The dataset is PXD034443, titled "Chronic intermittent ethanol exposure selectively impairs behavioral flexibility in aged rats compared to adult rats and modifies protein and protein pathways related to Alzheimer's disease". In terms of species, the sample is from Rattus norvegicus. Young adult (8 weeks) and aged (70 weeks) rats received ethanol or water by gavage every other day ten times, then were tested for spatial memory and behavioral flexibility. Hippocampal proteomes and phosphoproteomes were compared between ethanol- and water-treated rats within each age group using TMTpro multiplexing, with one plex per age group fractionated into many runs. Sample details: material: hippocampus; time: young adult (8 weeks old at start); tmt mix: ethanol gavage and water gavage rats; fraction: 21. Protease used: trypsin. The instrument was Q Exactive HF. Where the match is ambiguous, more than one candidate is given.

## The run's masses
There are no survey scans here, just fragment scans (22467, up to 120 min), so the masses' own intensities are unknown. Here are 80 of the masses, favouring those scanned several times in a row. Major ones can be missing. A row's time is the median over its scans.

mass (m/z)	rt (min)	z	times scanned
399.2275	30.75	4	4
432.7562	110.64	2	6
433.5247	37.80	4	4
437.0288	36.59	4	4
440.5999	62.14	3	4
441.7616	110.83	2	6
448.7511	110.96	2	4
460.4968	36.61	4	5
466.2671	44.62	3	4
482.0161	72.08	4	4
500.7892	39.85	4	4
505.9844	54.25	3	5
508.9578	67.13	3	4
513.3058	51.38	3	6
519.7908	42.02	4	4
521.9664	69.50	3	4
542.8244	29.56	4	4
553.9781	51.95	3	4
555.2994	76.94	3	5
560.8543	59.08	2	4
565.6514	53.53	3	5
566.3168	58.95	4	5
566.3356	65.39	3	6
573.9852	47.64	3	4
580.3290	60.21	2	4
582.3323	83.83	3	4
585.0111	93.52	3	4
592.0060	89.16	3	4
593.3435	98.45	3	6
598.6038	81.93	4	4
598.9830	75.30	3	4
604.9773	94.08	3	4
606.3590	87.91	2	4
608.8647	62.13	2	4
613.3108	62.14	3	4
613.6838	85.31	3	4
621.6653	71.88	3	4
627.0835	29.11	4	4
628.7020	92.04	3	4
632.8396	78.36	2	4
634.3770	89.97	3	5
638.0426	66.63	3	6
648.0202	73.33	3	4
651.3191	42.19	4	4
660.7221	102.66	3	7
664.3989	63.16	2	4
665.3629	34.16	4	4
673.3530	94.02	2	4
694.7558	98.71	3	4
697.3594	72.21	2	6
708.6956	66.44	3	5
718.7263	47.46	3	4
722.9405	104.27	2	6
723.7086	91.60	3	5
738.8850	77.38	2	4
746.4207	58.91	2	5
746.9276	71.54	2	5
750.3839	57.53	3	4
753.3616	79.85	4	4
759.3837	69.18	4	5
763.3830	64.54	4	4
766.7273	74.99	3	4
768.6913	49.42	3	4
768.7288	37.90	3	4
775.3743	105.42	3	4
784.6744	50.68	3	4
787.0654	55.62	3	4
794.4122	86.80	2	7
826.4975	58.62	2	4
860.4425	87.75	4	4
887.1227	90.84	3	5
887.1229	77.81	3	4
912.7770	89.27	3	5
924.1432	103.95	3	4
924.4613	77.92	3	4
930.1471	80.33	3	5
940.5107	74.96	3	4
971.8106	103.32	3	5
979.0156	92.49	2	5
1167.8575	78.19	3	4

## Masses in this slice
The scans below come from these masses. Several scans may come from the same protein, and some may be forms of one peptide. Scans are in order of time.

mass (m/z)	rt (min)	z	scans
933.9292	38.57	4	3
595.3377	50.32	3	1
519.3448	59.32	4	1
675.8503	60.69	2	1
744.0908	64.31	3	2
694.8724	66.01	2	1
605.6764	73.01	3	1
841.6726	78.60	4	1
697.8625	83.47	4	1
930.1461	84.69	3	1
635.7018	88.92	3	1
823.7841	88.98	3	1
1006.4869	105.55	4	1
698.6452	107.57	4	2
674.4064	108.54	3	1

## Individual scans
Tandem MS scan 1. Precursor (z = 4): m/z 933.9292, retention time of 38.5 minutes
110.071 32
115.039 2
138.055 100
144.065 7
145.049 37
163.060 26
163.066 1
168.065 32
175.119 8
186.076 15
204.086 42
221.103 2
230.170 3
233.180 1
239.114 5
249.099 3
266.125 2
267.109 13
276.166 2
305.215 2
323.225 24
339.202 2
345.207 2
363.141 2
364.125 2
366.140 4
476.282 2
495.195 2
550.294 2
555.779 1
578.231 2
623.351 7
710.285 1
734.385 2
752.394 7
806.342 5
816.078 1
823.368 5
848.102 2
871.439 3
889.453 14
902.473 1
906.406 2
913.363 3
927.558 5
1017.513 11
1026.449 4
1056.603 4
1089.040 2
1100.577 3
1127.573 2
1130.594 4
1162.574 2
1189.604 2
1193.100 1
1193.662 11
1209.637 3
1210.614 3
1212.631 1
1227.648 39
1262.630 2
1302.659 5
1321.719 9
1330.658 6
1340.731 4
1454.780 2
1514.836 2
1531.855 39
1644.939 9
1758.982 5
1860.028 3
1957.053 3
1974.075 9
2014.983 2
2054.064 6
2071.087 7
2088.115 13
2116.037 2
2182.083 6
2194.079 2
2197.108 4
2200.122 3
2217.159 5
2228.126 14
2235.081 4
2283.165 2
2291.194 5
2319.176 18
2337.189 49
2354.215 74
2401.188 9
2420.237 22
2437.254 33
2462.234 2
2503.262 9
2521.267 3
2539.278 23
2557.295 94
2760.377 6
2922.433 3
Rank 1: (+304.21)-HEN(+1378.48)NTNLPIQHEFSLTR (very likely)
Protein: Thy-1 membrane glycoprotein (Thy1, P01830)
Peak assignments: {"y1 +R": 175.119, "y2 +T": 276.166, "y4 +SL": 476.282, "y5 +F": 623.351, "y6 +E": 752.394, "y7 +H": 889.453, "y8 +Q": 1017.513, "y9 +I": 1130.594, "y10 +P": 1227.648, "y11 +L": 1340.731, "y12 +N": 1454.780, "b7": 1127.573, "y6-H2O": 734.385, "y7-H2O": 871.439, "y10-H2O": 1209.637, "y10-NH3": 1210.614, "b7-NH3²⁺": 555.779, "ox HexNAc fragment": 138.055, "ox HexNAc fragment": 144.065, "ox HexNAc-2H2O": 168.065, "ox HexNAc-H2O": 186.076, "ox HexNAc": 204.086, "ox HexHexNAc": 366.140, "Y0": 2354.215, "Y1": 2557.295, "Y2": 2760.377, "Y3": 2922.433, "internal-HE-CO": 239.114, "internal-HE-H2O": 249.099, "internal-QH": 266.125, "internal-HE": 267.109, "internal-PIQ": 339.202, "immonium H": 110.071, "intact tag": 305.215}

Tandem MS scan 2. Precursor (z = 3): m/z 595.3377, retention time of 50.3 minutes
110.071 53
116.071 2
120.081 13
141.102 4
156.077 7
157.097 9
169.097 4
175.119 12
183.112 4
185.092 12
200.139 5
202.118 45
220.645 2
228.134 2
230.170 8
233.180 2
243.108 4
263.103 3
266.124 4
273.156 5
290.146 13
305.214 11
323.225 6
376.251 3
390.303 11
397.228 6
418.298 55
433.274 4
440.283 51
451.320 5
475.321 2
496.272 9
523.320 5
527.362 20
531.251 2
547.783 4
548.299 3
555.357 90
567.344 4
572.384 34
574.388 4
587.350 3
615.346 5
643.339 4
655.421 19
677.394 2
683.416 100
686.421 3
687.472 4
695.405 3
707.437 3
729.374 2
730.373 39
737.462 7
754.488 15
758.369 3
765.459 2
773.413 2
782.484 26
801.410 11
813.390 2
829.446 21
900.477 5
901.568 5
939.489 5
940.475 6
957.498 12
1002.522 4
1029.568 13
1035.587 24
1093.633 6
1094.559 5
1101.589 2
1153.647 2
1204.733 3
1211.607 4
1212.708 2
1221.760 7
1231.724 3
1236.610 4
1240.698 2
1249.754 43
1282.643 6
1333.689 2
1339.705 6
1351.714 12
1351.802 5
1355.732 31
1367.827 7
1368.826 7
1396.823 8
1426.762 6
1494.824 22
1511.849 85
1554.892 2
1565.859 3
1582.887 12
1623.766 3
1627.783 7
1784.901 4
Rank 1: unassigned

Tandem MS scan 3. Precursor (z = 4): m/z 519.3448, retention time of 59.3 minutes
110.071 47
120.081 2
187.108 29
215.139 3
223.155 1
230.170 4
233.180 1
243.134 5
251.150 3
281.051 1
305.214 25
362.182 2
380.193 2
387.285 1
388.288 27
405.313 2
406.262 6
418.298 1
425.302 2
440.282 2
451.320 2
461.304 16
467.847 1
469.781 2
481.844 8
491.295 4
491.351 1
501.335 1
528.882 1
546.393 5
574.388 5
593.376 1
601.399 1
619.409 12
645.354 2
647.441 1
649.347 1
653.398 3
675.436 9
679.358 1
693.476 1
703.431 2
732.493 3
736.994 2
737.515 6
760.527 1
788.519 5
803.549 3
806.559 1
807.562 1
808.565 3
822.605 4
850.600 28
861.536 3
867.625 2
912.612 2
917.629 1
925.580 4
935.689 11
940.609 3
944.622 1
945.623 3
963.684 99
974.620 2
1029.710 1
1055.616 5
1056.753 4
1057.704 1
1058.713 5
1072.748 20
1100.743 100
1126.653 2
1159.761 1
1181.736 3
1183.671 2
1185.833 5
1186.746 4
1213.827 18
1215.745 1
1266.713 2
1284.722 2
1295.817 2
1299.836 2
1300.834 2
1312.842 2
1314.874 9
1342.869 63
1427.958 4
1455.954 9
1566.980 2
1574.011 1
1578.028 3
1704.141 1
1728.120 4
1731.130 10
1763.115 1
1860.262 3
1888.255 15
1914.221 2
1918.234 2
Rank 1: (+304.21)-K(+304.21)LIHLEIK(+304.21)PA (near certain)
Protein: Dual specificity mitogen-activated protein kinase kinase 1 (Map2k1, Q01986) (or a close relative)
Peak assignments: {"y2 +PA": 187.108, "y3 +K(+304.21)": 619.409, "y4 +I": 732.493, "y5 +E": 861.536, "y6 +L": 974.620, "b1 +(+304.21)-K(+304.21)": 737.515, "b2 +L": 850.600, "b3 +I": 963.684, "b4 +H": 1100.743, "b5 +L": 1213.827, "b6 +E": 1342.869, "b7 +I": 1455.954, "b8 +K(+304.21)": 1888.255, "y3-H2O": 601.399, "a2": 822.605, "a3": 935.689, "a4": 1072.748, "a5": 1185.833, "a6": 1314.874, "a7": 1427.958, "a8": 1860.262, "internal-LE-CO": 215.139, "internal-IH-CO": 223.155, "internal-LE": 243.134, "internal-IH": 251.150, "internal-HLE-H2O": 362.182, "internal-HLE": 380.193, "internal-IK(+304.21)": 546.393, "internal-EIK(+304.21)": 675.436, "internal-LEIK(+304.21)": 788.519, "immonium H": 110.071, "intact tag": 305.214}

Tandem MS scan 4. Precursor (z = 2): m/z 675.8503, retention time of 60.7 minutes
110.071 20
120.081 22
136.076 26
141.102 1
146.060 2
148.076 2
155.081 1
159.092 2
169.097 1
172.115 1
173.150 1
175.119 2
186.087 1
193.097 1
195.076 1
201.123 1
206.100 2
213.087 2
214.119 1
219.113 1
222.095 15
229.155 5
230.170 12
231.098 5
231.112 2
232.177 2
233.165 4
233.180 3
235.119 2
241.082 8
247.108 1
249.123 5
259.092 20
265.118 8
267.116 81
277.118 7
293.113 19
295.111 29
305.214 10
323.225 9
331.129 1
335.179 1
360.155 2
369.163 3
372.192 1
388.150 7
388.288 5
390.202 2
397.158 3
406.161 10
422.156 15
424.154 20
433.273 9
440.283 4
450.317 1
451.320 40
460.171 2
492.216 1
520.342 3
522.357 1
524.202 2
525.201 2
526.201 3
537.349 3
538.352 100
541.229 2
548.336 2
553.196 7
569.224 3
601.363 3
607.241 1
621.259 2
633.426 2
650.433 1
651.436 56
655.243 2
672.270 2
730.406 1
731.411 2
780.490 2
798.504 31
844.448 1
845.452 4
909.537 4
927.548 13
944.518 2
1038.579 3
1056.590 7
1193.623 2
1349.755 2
Rank 1: MYEEFLSK(+304.21) (near certain)
Protein: cAMP-dependent protein kinase type I-beta regulatory subunit (Prkar1b, P81377) (or a close relative)
Peak assignments: {"y1 +K(+304.21)": 451.320, "y2 +S": 538.352, "y3 +L": 651.436, "y4 +F": 798.504, "y5 +E": 927.548, "y6 +E": 1056.590, "b2 +MY": 295.111, "b3 +E": 424.154, "b4 +E": 553.196, "y2-H2O": 520.342, "y3-H2O": 633.426, "y4-H2O": 780.490, "y5-H2O": 909.537, "y6-H2O": 1038.579, "a2": 267.116, "a4": 525.201, "internal-LS": 201.123, "internal-EE-CO": 231.098, "internal-EE-H2O": 241.082, "internal-EF-CO": 249.123, "internal-EE": 259.092, "internal-YE-CO": 265.118, "internal-EF": 277.118, "internal-YE": 293.113, "internal-EFL-H2O": 372.192, "internal-EEF-H2O": 388.150, "internal-EFL": 390.202, "internal-EEF": 406.161, "internal-YEE": 422.156, "internal-YEEF": 569.224, "immonium F": 120.081, "immonium Y": 136.076, "intact tag": 305.214}

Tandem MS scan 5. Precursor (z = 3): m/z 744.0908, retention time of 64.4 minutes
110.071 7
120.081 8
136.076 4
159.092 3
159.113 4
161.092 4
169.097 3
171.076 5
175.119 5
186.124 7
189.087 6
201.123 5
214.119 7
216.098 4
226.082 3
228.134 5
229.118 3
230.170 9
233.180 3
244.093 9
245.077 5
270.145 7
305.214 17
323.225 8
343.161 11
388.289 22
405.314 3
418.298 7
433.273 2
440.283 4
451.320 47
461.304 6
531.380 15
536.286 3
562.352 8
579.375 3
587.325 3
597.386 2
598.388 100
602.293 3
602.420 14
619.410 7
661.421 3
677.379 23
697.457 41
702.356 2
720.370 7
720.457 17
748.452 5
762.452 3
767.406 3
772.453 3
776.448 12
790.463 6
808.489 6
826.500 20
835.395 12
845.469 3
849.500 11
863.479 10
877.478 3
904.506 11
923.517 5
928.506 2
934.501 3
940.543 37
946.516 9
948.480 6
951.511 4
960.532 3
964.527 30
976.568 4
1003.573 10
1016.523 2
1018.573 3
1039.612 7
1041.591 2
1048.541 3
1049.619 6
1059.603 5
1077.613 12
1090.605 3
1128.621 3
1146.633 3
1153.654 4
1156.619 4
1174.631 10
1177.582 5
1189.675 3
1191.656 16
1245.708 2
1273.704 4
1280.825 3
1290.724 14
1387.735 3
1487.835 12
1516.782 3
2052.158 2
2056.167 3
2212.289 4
Rank 1: TSVK(+304.21)EDLNVNEVFK(+304.21) (near certain)
Protein: Ras-related protein Rab-23 (Rab23, D3ZRM5)
Peak assignments: {"y1 +K(+304.21)": 451.320, "y2 +F": 598.388, "y3 +V": 697.457, "y4 +E": 826.500, "y5 +N": 940.543, "y6 +V": 1039.612, "y7 +N": 1153.654, "b2 +TS": 189.087, "b4 +VK(+304.21)": 720.457, "b5 +E": 849.500, "b6 +D": 964.527, "b7 +L": 1077.613, "b8 +N": 1191.656, "b9 +V": 1290.724, "b11²⁺ +NE": 767.406, "y4-H2O": 808.489, "y5-NH3": 923.517, "b2-H2O": 171.076, "b3-H2O": 270.145, "b6-H2O": 946.516, "b7-H2O": 1059.603, "b8-NH3": 1174.631, "b8-H2O²⁺": 587.325, "b9-NH3": 1273.704, "b10-NH3": 1387.735, "b11-NH3": 1516.782, "a2": 161.092, "a7": 1049.619, "internal-NV-CO": 186.124, "internal-DL-CO": 201.123, "internal-NV": 214.119, "internal-NE-CO": 216.098, "internal-NE-H2O": 226.082, "internal-LN": 228.134, "internal-DL": 229.118, "internal-NE": 244.093, "internal-ED": 245.077, "internal-DLN": 343.161, "internal-K(+304.21)E": 562.352, "internal-SVK(+304.21)": 619.410, "internal-VK(+304.21)E": 661.421, "internal-K(+304.21)ED": 677.379, "internal-SVK(+304.21)E": 748.452, "internal-VK(+304.21)ED": 776.448, "internal-K(+304.21)EDL": 790.463, "immonium F": 120.081, "intact tag": 305.214}

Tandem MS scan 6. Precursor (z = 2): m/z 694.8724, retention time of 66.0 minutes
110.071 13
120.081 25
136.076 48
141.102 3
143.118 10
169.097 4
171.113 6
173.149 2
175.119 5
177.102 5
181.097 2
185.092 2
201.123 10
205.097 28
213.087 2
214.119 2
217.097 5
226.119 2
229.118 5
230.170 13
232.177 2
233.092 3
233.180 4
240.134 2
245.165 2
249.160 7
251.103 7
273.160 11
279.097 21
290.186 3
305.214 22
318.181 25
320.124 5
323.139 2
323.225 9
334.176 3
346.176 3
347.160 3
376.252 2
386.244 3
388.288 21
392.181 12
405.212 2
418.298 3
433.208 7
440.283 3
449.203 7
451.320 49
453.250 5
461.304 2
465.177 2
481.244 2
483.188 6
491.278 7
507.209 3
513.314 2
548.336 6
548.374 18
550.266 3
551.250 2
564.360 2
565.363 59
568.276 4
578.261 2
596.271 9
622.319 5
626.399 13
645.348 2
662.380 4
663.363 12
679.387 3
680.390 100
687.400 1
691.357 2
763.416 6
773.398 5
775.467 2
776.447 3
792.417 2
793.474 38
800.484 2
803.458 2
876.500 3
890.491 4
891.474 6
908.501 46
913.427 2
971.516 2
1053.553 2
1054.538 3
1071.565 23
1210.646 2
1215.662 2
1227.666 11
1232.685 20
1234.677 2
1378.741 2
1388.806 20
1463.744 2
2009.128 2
Rank 1: FGIYDIDNK(+304.21) (near certain)
Protein: Copine-1 (Cpne1, D4A1R8)
Peak assignments: {"y1 +K(+304.21)": 451.320, "y2 +N": 565.363, "y3 +D": 680.390, "y4 +I": 793.474, "y5 +D": 908.501, "y6 +Y": 1071.565, "b2 +FG": 205.097, "b3 +I": 318.181, "b4 +Y": 481.244, "b5 +D": 596.271, "y2-NH3": 548.336, "y3-H2O": 662.380, "y3-NH3": 663.363, "y4-H2O": 775.467, "y4-NH3": 776.447, "y5-H2O": 890.491, "y5-NH3": 891.474, "y6-H2O": 1053.553, "y6-NH3": 1054.538, "b5-H2O": 578.261, "a2": 177.102, "a3": 290.186, "a4": 453.250, "a5": 568.276, "internal-GI-CO": 143.118, "internal-GI": 171.113, "internal-DI-CO": 201.123, "internal-DI": 229.118, "internal-YD-CO": 251.103, "internal-YD": 279.097, "internal-GIY": 334.176, "internal-IYD": 392.181, "internal-GIYD": 449.203, "internal-YDID": 507.209, "immonium F": 120.081, "immonium Y": 136.076, "intact tag": 305.214}

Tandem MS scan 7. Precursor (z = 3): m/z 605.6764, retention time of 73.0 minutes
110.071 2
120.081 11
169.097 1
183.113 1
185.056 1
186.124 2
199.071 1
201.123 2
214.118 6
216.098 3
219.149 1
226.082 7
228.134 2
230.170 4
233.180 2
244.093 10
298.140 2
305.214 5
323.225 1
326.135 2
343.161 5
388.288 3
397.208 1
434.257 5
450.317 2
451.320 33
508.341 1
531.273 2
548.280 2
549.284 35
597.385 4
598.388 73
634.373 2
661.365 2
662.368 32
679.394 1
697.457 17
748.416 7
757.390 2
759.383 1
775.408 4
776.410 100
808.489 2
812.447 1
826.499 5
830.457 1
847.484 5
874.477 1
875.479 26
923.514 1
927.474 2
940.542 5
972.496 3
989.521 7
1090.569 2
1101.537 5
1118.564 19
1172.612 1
Against scan 5, this peptide measures about 415.24 Da lighter. The peaks in common include that scan's y1, y2, y3, y4 and y5. Shifted by that mass: that scan's b5 to 434.257 (b1 here), b6 to 549.284 (b2 here), b7 to 662.368 (b3 here), b8 to 776.410 (b4 here), b9 to 875.479 (b5 here).
Rank 1: (+304.21)-EDLNVNEVFK(+304.21) (near certain)
Protein: Ras-related protein Rab-23 (Rab23, D3ZRM5)
Peak assignments: {"y1 +K(+304.21)": 451.320, "y2 +F": 598.388, "y3 +V": 697.457, "y4 +E": 826.499, "y5 +N": 940.542, "b1 +(+304.21)-E": 434.257, "b2 +D": 549.284, "b3 +L": 662.368, "b4 +N": 776.410, "b5 +V": 875.479, "b6 +N": 989.521, "b7 +E": 1118.564, "y4-H2O": 808.489, "y5-NH3": 923.514, "b2-H2O": 531.273, "b4-NH3": 759.383, "b6-NH3": 972.496, "b7-NH3": 1101.537, "a3": 634.373, "a4": 748.416, "a5": 847.484, "a7": 1090.569, "internal-NV-CO": 186.124, "internal-NV": 214.118, "internal-NE-CO": 216.098, "internal-NE-H2O": 226.082, "internal-LN": 228.134, "internal-NE": 244.093, "internal-DLN": 343.161, "immonium F": 120.081, "intact tag": 305.214}

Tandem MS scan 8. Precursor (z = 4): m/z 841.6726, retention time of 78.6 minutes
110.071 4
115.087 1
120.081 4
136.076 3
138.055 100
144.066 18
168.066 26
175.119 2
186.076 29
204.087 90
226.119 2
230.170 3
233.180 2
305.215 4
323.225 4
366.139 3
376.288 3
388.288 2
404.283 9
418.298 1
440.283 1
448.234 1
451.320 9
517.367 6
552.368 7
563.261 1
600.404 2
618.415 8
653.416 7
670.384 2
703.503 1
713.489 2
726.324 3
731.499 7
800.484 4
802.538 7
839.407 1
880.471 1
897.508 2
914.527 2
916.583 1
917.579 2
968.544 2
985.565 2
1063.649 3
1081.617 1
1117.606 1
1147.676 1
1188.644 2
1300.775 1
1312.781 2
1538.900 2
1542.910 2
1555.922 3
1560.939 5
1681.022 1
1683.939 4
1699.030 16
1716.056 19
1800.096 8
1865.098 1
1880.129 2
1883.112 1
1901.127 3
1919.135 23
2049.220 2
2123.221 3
Rank 1: (+304.21)-VLTLANFTTK(+304.21) carrying about 1648 Da of N-glycan of unsettled composition (very likely)
Protein: Thy-1 membrane glycoprotein (Thy1, P01830)
Peak assignments: {"y1 +K(+304.21)": 451.320, "y2 +T": 552.368, "y3 +T": 653.416, "y4 +F": 800.484, "y5 +N": 914.527, "y6 +A": 985.565, "y9 +LTL": 1312.781, "b1 +(+304.21)-V": 404.283, "b2 +L": 517.367, "b3 +T": 618.415, "b4 +L": 731.499, "b5 +A": 802.538, "b6 +N": 916.583, "b7 +F": 1063.649, "y5-NH3": 897.508, "y6-NH3": 968.544, "y7-NH3": 1081.617, "b3-H2O": 600.404, "b4-H2O": 713.489, "b8-NH3": 1147.676, "a1": 376.288, "a4": 703.503, "ox HexNAc fragment": 138.055, "ox HexNAc fragment": 144.066, "ox HexNAc-2H2O": 168.066, "ox HexNAc-H2O": 186.076, "ox HexNAc": 204.087, "ox HexHexNAc": 366.139, "Y0": 1716.056, "Y1": 1919.135, "immonium F": 120.081, "intact tag": 305.215}

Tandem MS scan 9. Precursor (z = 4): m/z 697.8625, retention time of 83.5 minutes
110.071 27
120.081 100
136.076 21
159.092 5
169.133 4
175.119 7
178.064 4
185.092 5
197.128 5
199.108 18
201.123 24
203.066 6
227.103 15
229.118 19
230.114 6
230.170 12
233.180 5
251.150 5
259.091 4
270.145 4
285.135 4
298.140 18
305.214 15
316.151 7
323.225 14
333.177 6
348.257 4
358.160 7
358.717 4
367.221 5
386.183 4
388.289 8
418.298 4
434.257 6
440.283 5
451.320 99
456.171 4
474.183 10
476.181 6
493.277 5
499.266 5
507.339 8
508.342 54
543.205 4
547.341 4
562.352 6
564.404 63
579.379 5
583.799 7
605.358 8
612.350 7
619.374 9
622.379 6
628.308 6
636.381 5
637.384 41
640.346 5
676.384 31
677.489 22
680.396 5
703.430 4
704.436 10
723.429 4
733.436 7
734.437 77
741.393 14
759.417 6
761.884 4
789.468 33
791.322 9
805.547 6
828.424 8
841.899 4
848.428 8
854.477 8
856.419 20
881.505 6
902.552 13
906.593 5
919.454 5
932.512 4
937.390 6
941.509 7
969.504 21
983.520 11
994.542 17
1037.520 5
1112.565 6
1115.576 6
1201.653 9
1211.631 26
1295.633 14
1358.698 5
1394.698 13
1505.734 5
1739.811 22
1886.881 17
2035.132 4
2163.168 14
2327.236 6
Rank 1: (+304.21)-ELELLFGC(+57.02)QVEGDAAETPPRPR (near certain)
Protein: Dual specificity mitogen-activated protein kinase kinase 1 (Map2k1, Q01986)
Peak assignments: {"y1 +R": 175.119, "y5": 622.379, "y6 +T": 723.429, "y9 +AAE": 994.542, "y11²⁺ +GD": 583.799, "y12 +E": 1295.633, "y13 +V": 1394.698, "y14²⁺ +Q": 761.884, "y15²⁺ +C(+57.02)": 841.899, "y16 +G": 1739.811, "y17 +F": 1886.881, "b1 +(+304.21)-E": 434.257, "b2 +L": 547.341, "b3 +E": 676.384, "b4 +L": 789.468, "b5 +L": 902.552, "y14-NH3": 1505.734, "immonium F": 120.081, "intact tag": 305.214}

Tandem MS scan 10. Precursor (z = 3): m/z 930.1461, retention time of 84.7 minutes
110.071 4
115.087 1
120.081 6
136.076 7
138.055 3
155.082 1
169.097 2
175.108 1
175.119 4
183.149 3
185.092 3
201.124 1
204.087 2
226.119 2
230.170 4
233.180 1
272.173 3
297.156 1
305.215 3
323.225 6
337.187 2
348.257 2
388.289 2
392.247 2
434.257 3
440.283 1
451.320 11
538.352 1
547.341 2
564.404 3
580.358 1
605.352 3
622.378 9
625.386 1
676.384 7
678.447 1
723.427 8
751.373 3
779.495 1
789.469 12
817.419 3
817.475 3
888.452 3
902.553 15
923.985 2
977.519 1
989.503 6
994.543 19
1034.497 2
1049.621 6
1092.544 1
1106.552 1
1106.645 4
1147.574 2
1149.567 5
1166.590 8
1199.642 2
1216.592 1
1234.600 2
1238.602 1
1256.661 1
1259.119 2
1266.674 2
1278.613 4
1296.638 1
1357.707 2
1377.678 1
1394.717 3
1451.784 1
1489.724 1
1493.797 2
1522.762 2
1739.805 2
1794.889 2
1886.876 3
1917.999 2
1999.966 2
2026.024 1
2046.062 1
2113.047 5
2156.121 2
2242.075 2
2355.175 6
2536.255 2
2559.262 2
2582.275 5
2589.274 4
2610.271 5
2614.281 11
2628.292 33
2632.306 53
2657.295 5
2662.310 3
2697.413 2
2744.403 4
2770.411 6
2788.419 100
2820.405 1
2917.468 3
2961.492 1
The same neutral mass as scan 9, at another charge. The peaks in common include that scan's b4, b5, y1, y5, y6, y9, y16 and y17.
Rank 1: (+304.21)-ELELLFGC(+57.02)QVEGDAAETPPRPR (near certain)
Protein: Dual specificity mitogen-activated protein kinase kinase 1 (Map2k1, Q01986)
Peak assignments: {"y1 +R": 175.119, "y2 +P": 272.173, "y5 +PPR": 622.378, "y6 +T": 723.427, "y9 +AAE": 994.543, "y11 +GD": 1166.590, "y14 +QVE": 1522.762, "y16 +GC(+57.02)": 1739.805, "y17 +F": 1886.876, "y18 +L": 1999.966, "y19 +L": 2113.047, "y20 +E": 2242.075, "y21 +L": 2355.175, "b1 +(+304.21)-E": 434.257, "b2 +L": 547.341, "b3 +E": 676.384, "b4 +L": 789.469, "b5 +L": 902.553, "b6 +F": 1049.621, "b7 +G": 1106.645, "b8 +C(+57.02)": 1266.674, "b10 +QV": 1493.797, "b13 +EGD": 1794.889, "y5-NH3": 605.352, "y9-NH3": 977.519, "y10-NH3": 1092.544, "y11-NH3": 1149.567, "y12-NH3": 1278.613, "p²⁺": 1394.717, "p": 2788.419, "immonium F": 120.081, "intact tag": 305.215}

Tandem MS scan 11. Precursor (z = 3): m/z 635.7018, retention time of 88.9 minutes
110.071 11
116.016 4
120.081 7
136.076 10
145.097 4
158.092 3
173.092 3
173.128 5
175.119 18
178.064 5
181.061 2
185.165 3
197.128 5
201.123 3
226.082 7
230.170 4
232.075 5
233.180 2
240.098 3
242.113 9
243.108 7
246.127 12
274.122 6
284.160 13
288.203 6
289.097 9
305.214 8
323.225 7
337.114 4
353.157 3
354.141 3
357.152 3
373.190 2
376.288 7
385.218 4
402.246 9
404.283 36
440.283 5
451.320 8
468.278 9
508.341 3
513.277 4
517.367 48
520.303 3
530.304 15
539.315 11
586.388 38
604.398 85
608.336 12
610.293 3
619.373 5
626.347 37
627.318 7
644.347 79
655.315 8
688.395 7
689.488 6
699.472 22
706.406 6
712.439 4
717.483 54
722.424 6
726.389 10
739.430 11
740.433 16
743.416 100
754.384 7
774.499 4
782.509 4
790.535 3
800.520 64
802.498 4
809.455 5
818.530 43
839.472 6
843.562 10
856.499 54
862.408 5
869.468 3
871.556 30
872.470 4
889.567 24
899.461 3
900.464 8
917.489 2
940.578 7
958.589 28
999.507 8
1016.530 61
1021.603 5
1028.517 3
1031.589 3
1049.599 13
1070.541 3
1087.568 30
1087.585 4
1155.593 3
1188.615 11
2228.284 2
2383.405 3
Rank 1: (+304.21)-VISLTAC(+57.02)LVNQNLR (near certain)
Protein: Thy-1 membrane glycoprotein (Thy1, P01830)
Peak assignments: {"y1 +R": 175.119, "y2 +L": 288.203, "y3 +N": 402.246, "y4 +Q": 530.304, "y5 +N": 644.347, "y6 +V": 743.416, "y7 +L": 856.499, "y8 +C(+57.02)": 1016.530, "y9 +A": 1087.568, "y10 +T": 1188.615, "b1 +(+304.21)-V": 404.283, "b2 +I": 517.367, "b3 +S": 604.398, "b4 +L": 717.483, "b5 +T": 818.530, "b6 +A": 889.567, "b7 +C(+57.02)": 1049.599, "y1-NH3": 158.092, "y3-NH3": 385.218, "y4-NH3": 513.277, "y5-NH3": 627.318, "y6-NH3": 726.389, "y7-NH3": 839.472, "y8-NH3": 999.507, "y9-NH3": 1070.541, "b3-H2O": 586.388, "b4-H2O": 699.472, "b5-H2O": 800.520, "b6-H2O": 871.556, "b7-H2O": 1031.589, "a1": 376.288, "a4": 689.488, "a5": 790.535, "a7": 1021.603, "internal-TA-CO": 145.097, "internal-TA": 173.092, "internal-IS-CO": 173.128, "internal-IS": 201.123, "internal-AC(+57.02)": 232.075, "internal-NQ": 243.108, "internal-C(+57.02)L-CO": 246.127, "internal-C(+57.02)L": 274.122, "internal-NQN": 357.152, "internal-C(+57.02)LV": 373.190, "intact tag": 305.214}

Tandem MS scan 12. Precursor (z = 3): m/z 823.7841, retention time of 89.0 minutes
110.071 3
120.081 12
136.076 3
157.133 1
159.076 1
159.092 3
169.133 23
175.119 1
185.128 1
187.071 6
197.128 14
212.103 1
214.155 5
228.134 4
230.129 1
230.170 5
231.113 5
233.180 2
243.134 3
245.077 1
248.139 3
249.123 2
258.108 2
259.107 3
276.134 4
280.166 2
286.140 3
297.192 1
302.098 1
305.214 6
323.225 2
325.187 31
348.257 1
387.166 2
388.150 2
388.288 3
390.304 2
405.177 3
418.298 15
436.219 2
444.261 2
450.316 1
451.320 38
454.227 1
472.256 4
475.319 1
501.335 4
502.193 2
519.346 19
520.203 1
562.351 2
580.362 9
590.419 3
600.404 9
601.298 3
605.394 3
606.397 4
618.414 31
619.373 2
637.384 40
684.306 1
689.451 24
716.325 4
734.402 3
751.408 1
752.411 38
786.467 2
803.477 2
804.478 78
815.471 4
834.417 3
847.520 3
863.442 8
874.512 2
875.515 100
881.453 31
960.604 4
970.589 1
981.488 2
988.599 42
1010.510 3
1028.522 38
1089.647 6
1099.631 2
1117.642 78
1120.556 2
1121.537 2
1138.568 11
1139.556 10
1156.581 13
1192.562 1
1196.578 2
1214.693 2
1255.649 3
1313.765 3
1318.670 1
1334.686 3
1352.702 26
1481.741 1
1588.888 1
Rank 1: (+304.21)-LTVADALEPVQFEDGEK(+304.21) (near certain)
Protein: cAMP-dependent protein kinase type I-beta regulatory subunit (Prkar1b, P81377)
Peak assignments: {"y1 +K(+304.21)": 451.320, "y2 +E": 580.362, "y3 +G": 637.384, "y4 +D": 752.411, "y5 +E": 881.453, "y6 +F": 1028.522, "y7 +Q": 1156.581, "y8 +V": 1255.649, "y9 +P": 1352.702, "y10 +E": 1481.741, "b1 +(+304.21)-L": 418.298, "b2 +T": 519.346, "b3 +V": 618.414, "b4 +A": 689.451, "b5 +D": 804.478, "b6 +A": 875.515, "b7 +L": 988.599, "b8 +E": 1117.642, "b9 +P": 1214.693, "b10 +V": 1313.765, "b12 +QF": 1588.888, "y2-H2O": 562.351, "y3-H2O": 619.373, "y4-H2O": 734.402, "y5-H2O": 863.442, "y6-H2O": 1010.510, "y7-H2O": 1138.568, "y7-NH3": 1139.556, "y9-H2O": 1334.686, "b2-H2O": 501.335, "b3-H2O": 600.404, "b5-H2O": 786.467, "b7-H2O": 970.589, "b8-H2O": 1099.631, "a1": 390.304, "a3": 590.419, "a6": 847.520, "a7": 960.604, "a8": 1089.647, "internal-AL-CO": 157.133, "internal-AD-CO": 159.076, "internal-PV-CO": 169.133, "internal-AL": 185.128, "internal-AD": 187.071, "internal-PV": 197.128, "internal-VQ": 228.134, "internal-LE": 243.134, "internal-ED": 245.077, "internal-QF-CO": 248.139, "internal-ADA": 258.108, "internal-QF": 276.134, "internal-VAD": 286.140, "internal-EDG": 302.098, "internal-PVQ": 325.187, "internal-QFE-H2O": 387.166, "internal-QFE": 405.177, "internal-EPVQ": 454.227, "internal-PVQF": 472.256, "internal-QFED": 520.203, "internal-PVQFE": 601.298, "internal-PVQFED": 716.325, "immonium F": 120.081, "intact tag": 305.214}

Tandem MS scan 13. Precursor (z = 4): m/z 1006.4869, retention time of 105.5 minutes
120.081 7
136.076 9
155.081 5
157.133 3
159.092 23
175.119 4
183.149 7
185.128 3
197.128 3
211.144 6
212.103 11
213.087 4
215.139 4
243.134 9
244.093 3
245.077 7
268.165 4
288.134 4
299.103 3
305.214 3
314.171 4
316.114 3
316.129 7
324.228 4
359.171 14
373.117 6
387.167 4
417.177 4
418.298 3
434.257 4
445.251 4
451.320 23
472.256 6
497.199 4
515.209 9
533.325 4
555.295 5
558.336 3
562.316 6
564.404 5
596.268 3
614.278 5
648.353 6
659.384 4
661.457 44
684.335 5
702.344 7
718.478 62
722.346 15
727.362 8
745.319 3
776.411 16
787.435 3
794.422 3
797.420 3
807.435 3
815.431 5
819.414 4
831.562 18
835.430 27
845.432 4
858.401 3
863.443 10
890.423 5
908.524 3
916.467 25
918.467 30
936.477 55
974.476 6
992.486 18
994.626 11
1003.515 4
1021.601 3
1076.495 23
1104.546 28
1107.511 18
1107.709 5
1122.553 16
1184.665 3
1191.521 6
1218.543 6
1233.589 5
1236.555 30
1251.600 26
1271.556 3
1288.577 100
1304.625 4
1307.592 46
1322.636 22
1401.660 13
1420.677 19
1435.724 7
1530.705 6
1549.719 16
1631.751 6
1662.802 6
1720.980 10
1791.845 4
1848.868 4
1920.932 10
Rank 1: (+304.21)-EQC(+57.02)LTWEALEDQLPNFLTELPDC(+57.02)PC(+57.02)TLAQAR (near certain)
Protein: Sushi domain containing 2 (Susd2, A0A0G2K0Q8)
Peak assignments: {"y1 +R": 175.119, "y4 +AQA": 445.251, "y5 +L": 558.336, "y6 +T": 659.384, "y7 +C(+57.02)": 819.414, "y8 +P": 916.467, "y9 +C(+57.02)": 1076.495, "y10 +D": 1191.521, "y10²⁺": 596.268, "y11 +P": 1288.577, "y12 +L": 1401.660, "y13 +E": 1530.705, "y14 +T": 1631.751, "b1 +(+304.21)-E": 434.257, "b2 +Q": 562.316, "b3 +C(+57.02)": 722.346, "b4 +L": 835.430, "b5 +T": 936.477, "b6 +W": 1122.553, "b7 +E": 1251.600, "b8 +A": 1322.636, "b9 +L": 1435.724, "b13": 1920.932, "y11-NH3": 1271.556, "b5-H2O": 918.467, "b6-H2O": 1104.546, "b7-H2O": 1233.589, "b8-H2O": 1304.625, "a4": 807.435, "internal-AL-CO": 157.133, "internal-LP-CO": 183.149, "internal-AL": 185.128, "internal-LT-H2O": 197.128, "internal-LP": 211.144, "internal-PN": 212.103, "internal-PD": 213.087, "internal-LT": 215.139, "internal-LE": 243.134, "internal-DQ": 244.093, "internal-ED": 245.077, "internal-TW": 288.134, "internal-EAL": 314.171, "internal-WE": 316.129, "internal-PNF": 359.171, "internal-PDC(+57.02)": 373.117, "internal-WEA": 387.167, "internal-TWE": 417.177, "internal-LPNF": 472.256, "internal-PNFLTE": 702.344, "immonium F": 120.081, "immonium W": 159.092, "intact tag": 305.214}

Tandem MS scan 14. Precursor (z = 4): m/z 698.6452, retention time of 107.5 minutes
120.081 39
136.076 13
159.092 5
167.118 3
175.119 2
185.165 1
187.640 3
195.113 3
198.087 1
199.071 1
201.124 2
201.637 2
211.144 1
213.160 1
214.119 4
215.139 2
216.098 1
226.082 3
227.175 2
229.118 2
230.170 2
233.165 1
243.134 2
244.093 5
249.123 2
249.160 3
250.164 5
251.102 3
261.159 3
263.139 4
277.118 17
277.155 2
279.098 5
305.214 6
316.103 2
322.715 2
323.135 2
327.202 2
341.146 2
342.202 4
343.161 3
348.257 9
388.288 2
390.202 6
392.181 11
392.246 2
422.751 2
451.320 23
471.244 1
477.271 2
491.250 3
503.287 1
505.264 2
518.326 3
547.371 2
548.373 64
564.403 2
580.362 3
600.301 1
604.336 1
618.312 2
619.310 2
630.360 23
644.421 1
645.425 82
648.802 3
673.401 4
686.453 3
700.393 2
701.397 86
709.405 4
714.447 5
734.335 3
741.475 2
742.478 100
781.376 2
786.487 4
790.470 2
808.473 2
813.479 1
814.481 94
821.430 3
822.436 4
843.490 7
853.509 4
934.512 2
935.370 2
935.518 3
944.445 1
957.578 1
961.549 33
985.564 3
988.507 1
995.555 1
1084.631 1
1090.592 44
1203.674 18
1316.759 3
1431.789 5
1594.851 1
Rank 1: (+304.21)-PPMAIFELLDYIVNEPPPK(+304.21) (near certain)
Protein: Dual specificity mitogen-activated protein kinase kinase 1 (Map2k1, Q01986)
Peak assignments: {"y1 +K(+304.21)": 451.320, "y2 +P": 548.373, "y3 +P": 645.425, "y4 +P": 742.478, "y6 +NE": 985.564, "y7 +V": 1084.631, "b3 +(+304.21)-PPM": 630.360, "b4 +A": 701.397, "b5 +I": 814.481, "b6 +F": 961.549, "b7 +E": 1090.592, "b8 +L": 1203.674, "b9 +L": 1316.759, "b10 +D": 1431.789, "b11 +Y": 1594.851, "y5-H2O": 853.509, "a4": 673.401, "a5": 786.487, "internal-PP-CO": 167.118, "internal-IV-CO": 185.165, "internal-PP": 195.113, "internal-LD-CO": 201.124, "internal-IV": 213.160, "internal-VN": 214.119, "internal-EL-CO": 215.139, "internal-NE-CO": 216.098, "internal-NE-H2O": 226.082, "internal-LL": 227.175, "internal-LD": 229.118, "internal-IF-CO": 233.165, "internal-EL": 243.134, "internal-NE": 244.093, "internal-FE-CO": 249.123, "internal-YI-CO": 249.160, "internal-DY-CO": 251.102, "internal-IF": 261.159, "internal-FE": 277.118, "internal-YI": 277.155, "internal-DY": 279.098, "internal-NEP-H2O": 323.135, "internal-IVN": 327.202, "internal-NEP": 341.146, "internal-LLD": 342.202, "internal-VNE": 343.161, "internal-IFE": 390.202, "internal-LDY": 392.181, "internal-ELLD": 471.244, "internal-DYIV": 491.250, "internal-IFEL": 503.287, "internal-LLDY": 505.264, "immonium F": 120.081, "immonium Y": 136.076, "intact tag": 305.214}

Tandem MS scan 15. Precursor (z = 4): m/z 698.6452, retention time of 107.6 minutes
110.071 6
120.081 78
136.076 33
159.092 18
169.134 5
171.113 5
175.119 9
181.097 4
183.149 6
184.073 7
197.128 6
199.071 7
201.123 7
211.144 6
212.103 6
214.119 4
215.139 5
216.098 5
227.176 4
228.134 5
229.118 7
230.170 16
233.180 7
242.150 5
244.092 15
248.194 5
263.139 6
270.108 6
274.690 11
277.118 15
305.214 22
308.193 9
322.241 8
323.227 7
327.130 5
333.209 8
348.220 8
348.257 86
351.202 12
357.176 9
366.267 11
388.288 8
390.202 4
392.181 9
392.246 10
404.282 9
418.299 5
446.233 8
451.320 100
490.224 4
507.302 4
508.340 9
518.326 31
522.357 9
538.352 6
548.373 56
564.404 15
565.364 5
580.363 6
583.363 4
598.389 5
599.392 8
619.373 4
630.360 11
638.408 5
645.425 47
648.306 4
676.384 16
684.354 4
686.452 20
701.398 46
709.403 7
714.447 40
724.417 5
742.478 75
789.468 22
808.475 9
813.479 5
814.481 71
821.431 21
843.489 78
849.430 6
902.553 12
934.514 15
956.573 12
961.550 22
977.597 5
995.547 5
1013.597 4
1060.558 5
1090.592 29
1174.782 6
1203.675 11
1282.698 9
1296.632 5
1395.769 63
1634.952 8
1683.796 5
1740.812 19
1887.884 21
Same precursor as scan 14 and at about the same time. Recurring here: scan 14's b5, b6, b7, b8, y1, y2, y3 and y4.
Rank 1: (+304.21)-PPMAIFELLDYIVNEPPPK(+304.21) (near certain)
Protein: Dual specificity mitogen-activated protein kinase kinase 1 (Map2k1, Q01986)
Peak assignments: {"y1 +K(+304.21)": 451.320, "y2 +P": 548.373, "y2²⁺": 274.690, "y3 +P": 645.425, "y4 +P": 742.478, "b3 +(+304.21)-PPM": 630.360, "b4 +A": 701.398, "b5 +I": 814.481, "b6 +F": 961.550, "b7 +E": 1090.592, "b8 +L": 1203.675, "internal-IFE": 390.202, "internal-LDY": 392.181, "immonium F": 120.081, "immonium Y": 136.076, "intact tag": 305.214}

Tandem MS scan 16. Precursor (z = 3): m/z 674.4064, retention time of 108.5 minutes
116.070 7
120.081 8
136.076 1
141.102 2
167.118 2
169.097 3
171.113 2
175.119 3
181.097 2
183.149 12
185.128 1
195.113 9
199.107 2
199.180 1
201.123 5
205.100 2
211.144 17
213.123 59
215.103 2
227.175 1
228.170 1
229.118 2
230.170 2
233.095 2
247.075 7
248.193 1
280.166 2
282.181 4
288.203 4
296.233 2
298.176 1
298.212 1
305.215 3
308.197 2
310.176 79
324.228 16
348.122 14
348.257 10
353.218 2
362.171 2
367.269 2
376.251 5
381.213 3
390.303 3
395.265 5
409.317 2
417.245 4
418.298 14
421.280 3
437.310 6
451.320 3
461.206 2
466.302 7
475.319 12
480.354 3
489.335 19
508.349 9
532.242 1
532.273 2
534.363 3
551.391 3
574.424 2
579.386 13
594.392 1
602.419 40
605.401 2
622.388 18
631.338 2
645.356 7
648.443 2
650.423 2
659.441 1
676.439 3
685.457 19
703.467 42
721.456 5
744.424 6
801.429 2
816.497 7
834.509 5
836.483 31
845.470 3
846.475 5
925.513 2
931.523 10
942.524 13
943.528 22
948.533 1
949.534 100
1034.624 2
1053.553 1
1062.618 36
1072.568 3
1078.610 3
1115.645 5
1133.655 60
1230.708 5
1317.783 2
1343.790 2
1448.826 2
Rank 1: (+304.21)-IALTMDLAPLLLAAPPP (near certain)
Protein: UPF0598 protein C8orf82 homolog (Q642A4)
Peak assignments: {"y1 +P": 116.070, "y2 +P": 213.123, "y3 +P": 310.176, "y4 +A": 381.213, "b1 +(+304.21)-I": 418.298, "b2 +A": 489.335, "b3 +L": 602.419, "b4 +T": 703.467, "b5 +M": 834.509, "b6 +D": 949.534, "b7 +L": 1062.618, "b8 +A": 1133.655, "b9 +P": 1230.708, "b10 +L": 1343.790, "y2-H2O": 195.113, "b4-H2O": 685.457, "b5-H2O": 816.497, "b6-H2O": 931.523, "b8-H2O": 1115.645, "a1": 390.303, "a3": 574.424, "a7": 1034.624, "internal-AP-CO": 141.102, "internal-AP": 169.097, "internal-PL-CO": 183.149, "internal-AL": 185.128, "internal-LL-CO": 199.180, "internal-DL-CO": 201.123, "internal-TM-CO": 205.100, "internal-PL": 211.144, "internal-LL": 227.175, "internal-DL": 229.118, "internal-TM": 233.095, "internal-MD": 247.075, "internal-LAP": 282.181, "internal-LLA": 298.212, "internal-PLL": 324.228, "internal-TMD": 348.122, "internal-LAAP": 353.218, "internal-LAPL": 395.265, "internal-PLLL": 437.310, "internal-LTMD": 461.206, "internal-PLLLA": 508.349, "internal-PLLLAA": 579.386, "intact tag": 305.215}
Apparently also in the isolation window: (+304.21)-AVFVDLEPTVIDEIR (3+), giving y1 175.119, y2 288.203, y3 417.245, b2 475.319, y4 532.273, b3 622.388, y5 645.356, b4 721.456, y6 744.424, b5 836.483, y7 845.470, y8 942.524, b7 1078.610

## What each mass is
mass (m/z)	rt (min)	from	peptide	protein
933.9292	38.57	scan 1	(+304.21)-HEN(+1378.48)NTNLPIQHEFSLTR	Thy1
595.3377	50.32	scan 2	not assigned	-
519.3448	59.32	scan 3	(+304.21)-K(+304.21)LIHLEIK(+304.21)PA	Map2k1 (or a close relative)
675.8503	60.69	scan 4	MYEEFLSK(+304.21)	Prkar1b (or a close relative)
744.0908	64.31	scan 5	TSVK(+304.21)EDLNVNEVFK(+304.21)	Rab23
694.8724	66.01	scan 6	FGIYDIDNK(+304.21)	Cpne1
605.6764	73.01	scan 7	(+304.21)-EDLNVNEVFK(+304.21)	Rab23
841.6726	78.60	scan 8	(+304.21)-VLTLANFTTK(+304.21) with an N-glycan of about 1648 Da, composition not settled	Thy1
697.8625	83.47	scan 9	(+304.21)-ELELLFGC(+57.02)QVEGDAAETPPRPR	Map2k1
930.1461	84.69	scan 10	(+304.21)-ELELLFGC(+57.02)QVEGDAAETPPRPR	Map2k1
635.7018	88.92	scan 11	(+304.21)-VISLTAC(+57.02)LVNQNLR	Thy1
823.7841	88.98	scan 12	(+304.21)-LTVADALEPVQFEDGEK(+304.21)	Prkar1b
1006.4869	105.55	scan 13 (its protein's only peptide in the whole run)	(+304.21)-EQC(+57.02)LTWEALEDQLPNFLTELPDC(+57.02)PC(+57.02)TLAQAR	Susd2 (rests on one peptide)
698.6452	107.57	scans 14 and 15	(+304.21)-PPMAIFELLDYIVNEPPPK(+304.21)	Map2k1
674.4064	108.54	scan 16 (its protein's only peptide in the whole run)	(+304.21)-IALTMDLAPLLLAAPPP	UPF0598 protein C8orf82 homolog (Q642A4) (rests on one peptide)

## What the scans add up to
- Scans 1, 8 and 11: 3 peptides of Thy-1 membrane glycoprotein (Thy1, P01830). These scans cover residues 22-35, 40-56 and 88-97 of its 161 residues.
- Scans 3, 9, 10, 14 and 15: 3 peptides of Dual specificity mitogen-activated protein kinase kinase 1 (Map2k1, Q01986). These scans cover residues 97-106, 270-291 and 306-324 of its 393 residues. 1 of the peptides could also come from a close relative.
- Scans 4 and 12: 2 peptides of cAMP-dependent protein kinase type I-beta regulatory subunit (Prkar1b, P81377). These scans cover residues 245-252 and 265-281 of its 381 residues. 1 of the peptides could also come from a close relative.
- Scans 5 and 7: 2 peptides of Ras-related protein Rab-23 (Rab23, D3ZRM5). These scans cover residues 150-163 of its 237 residues.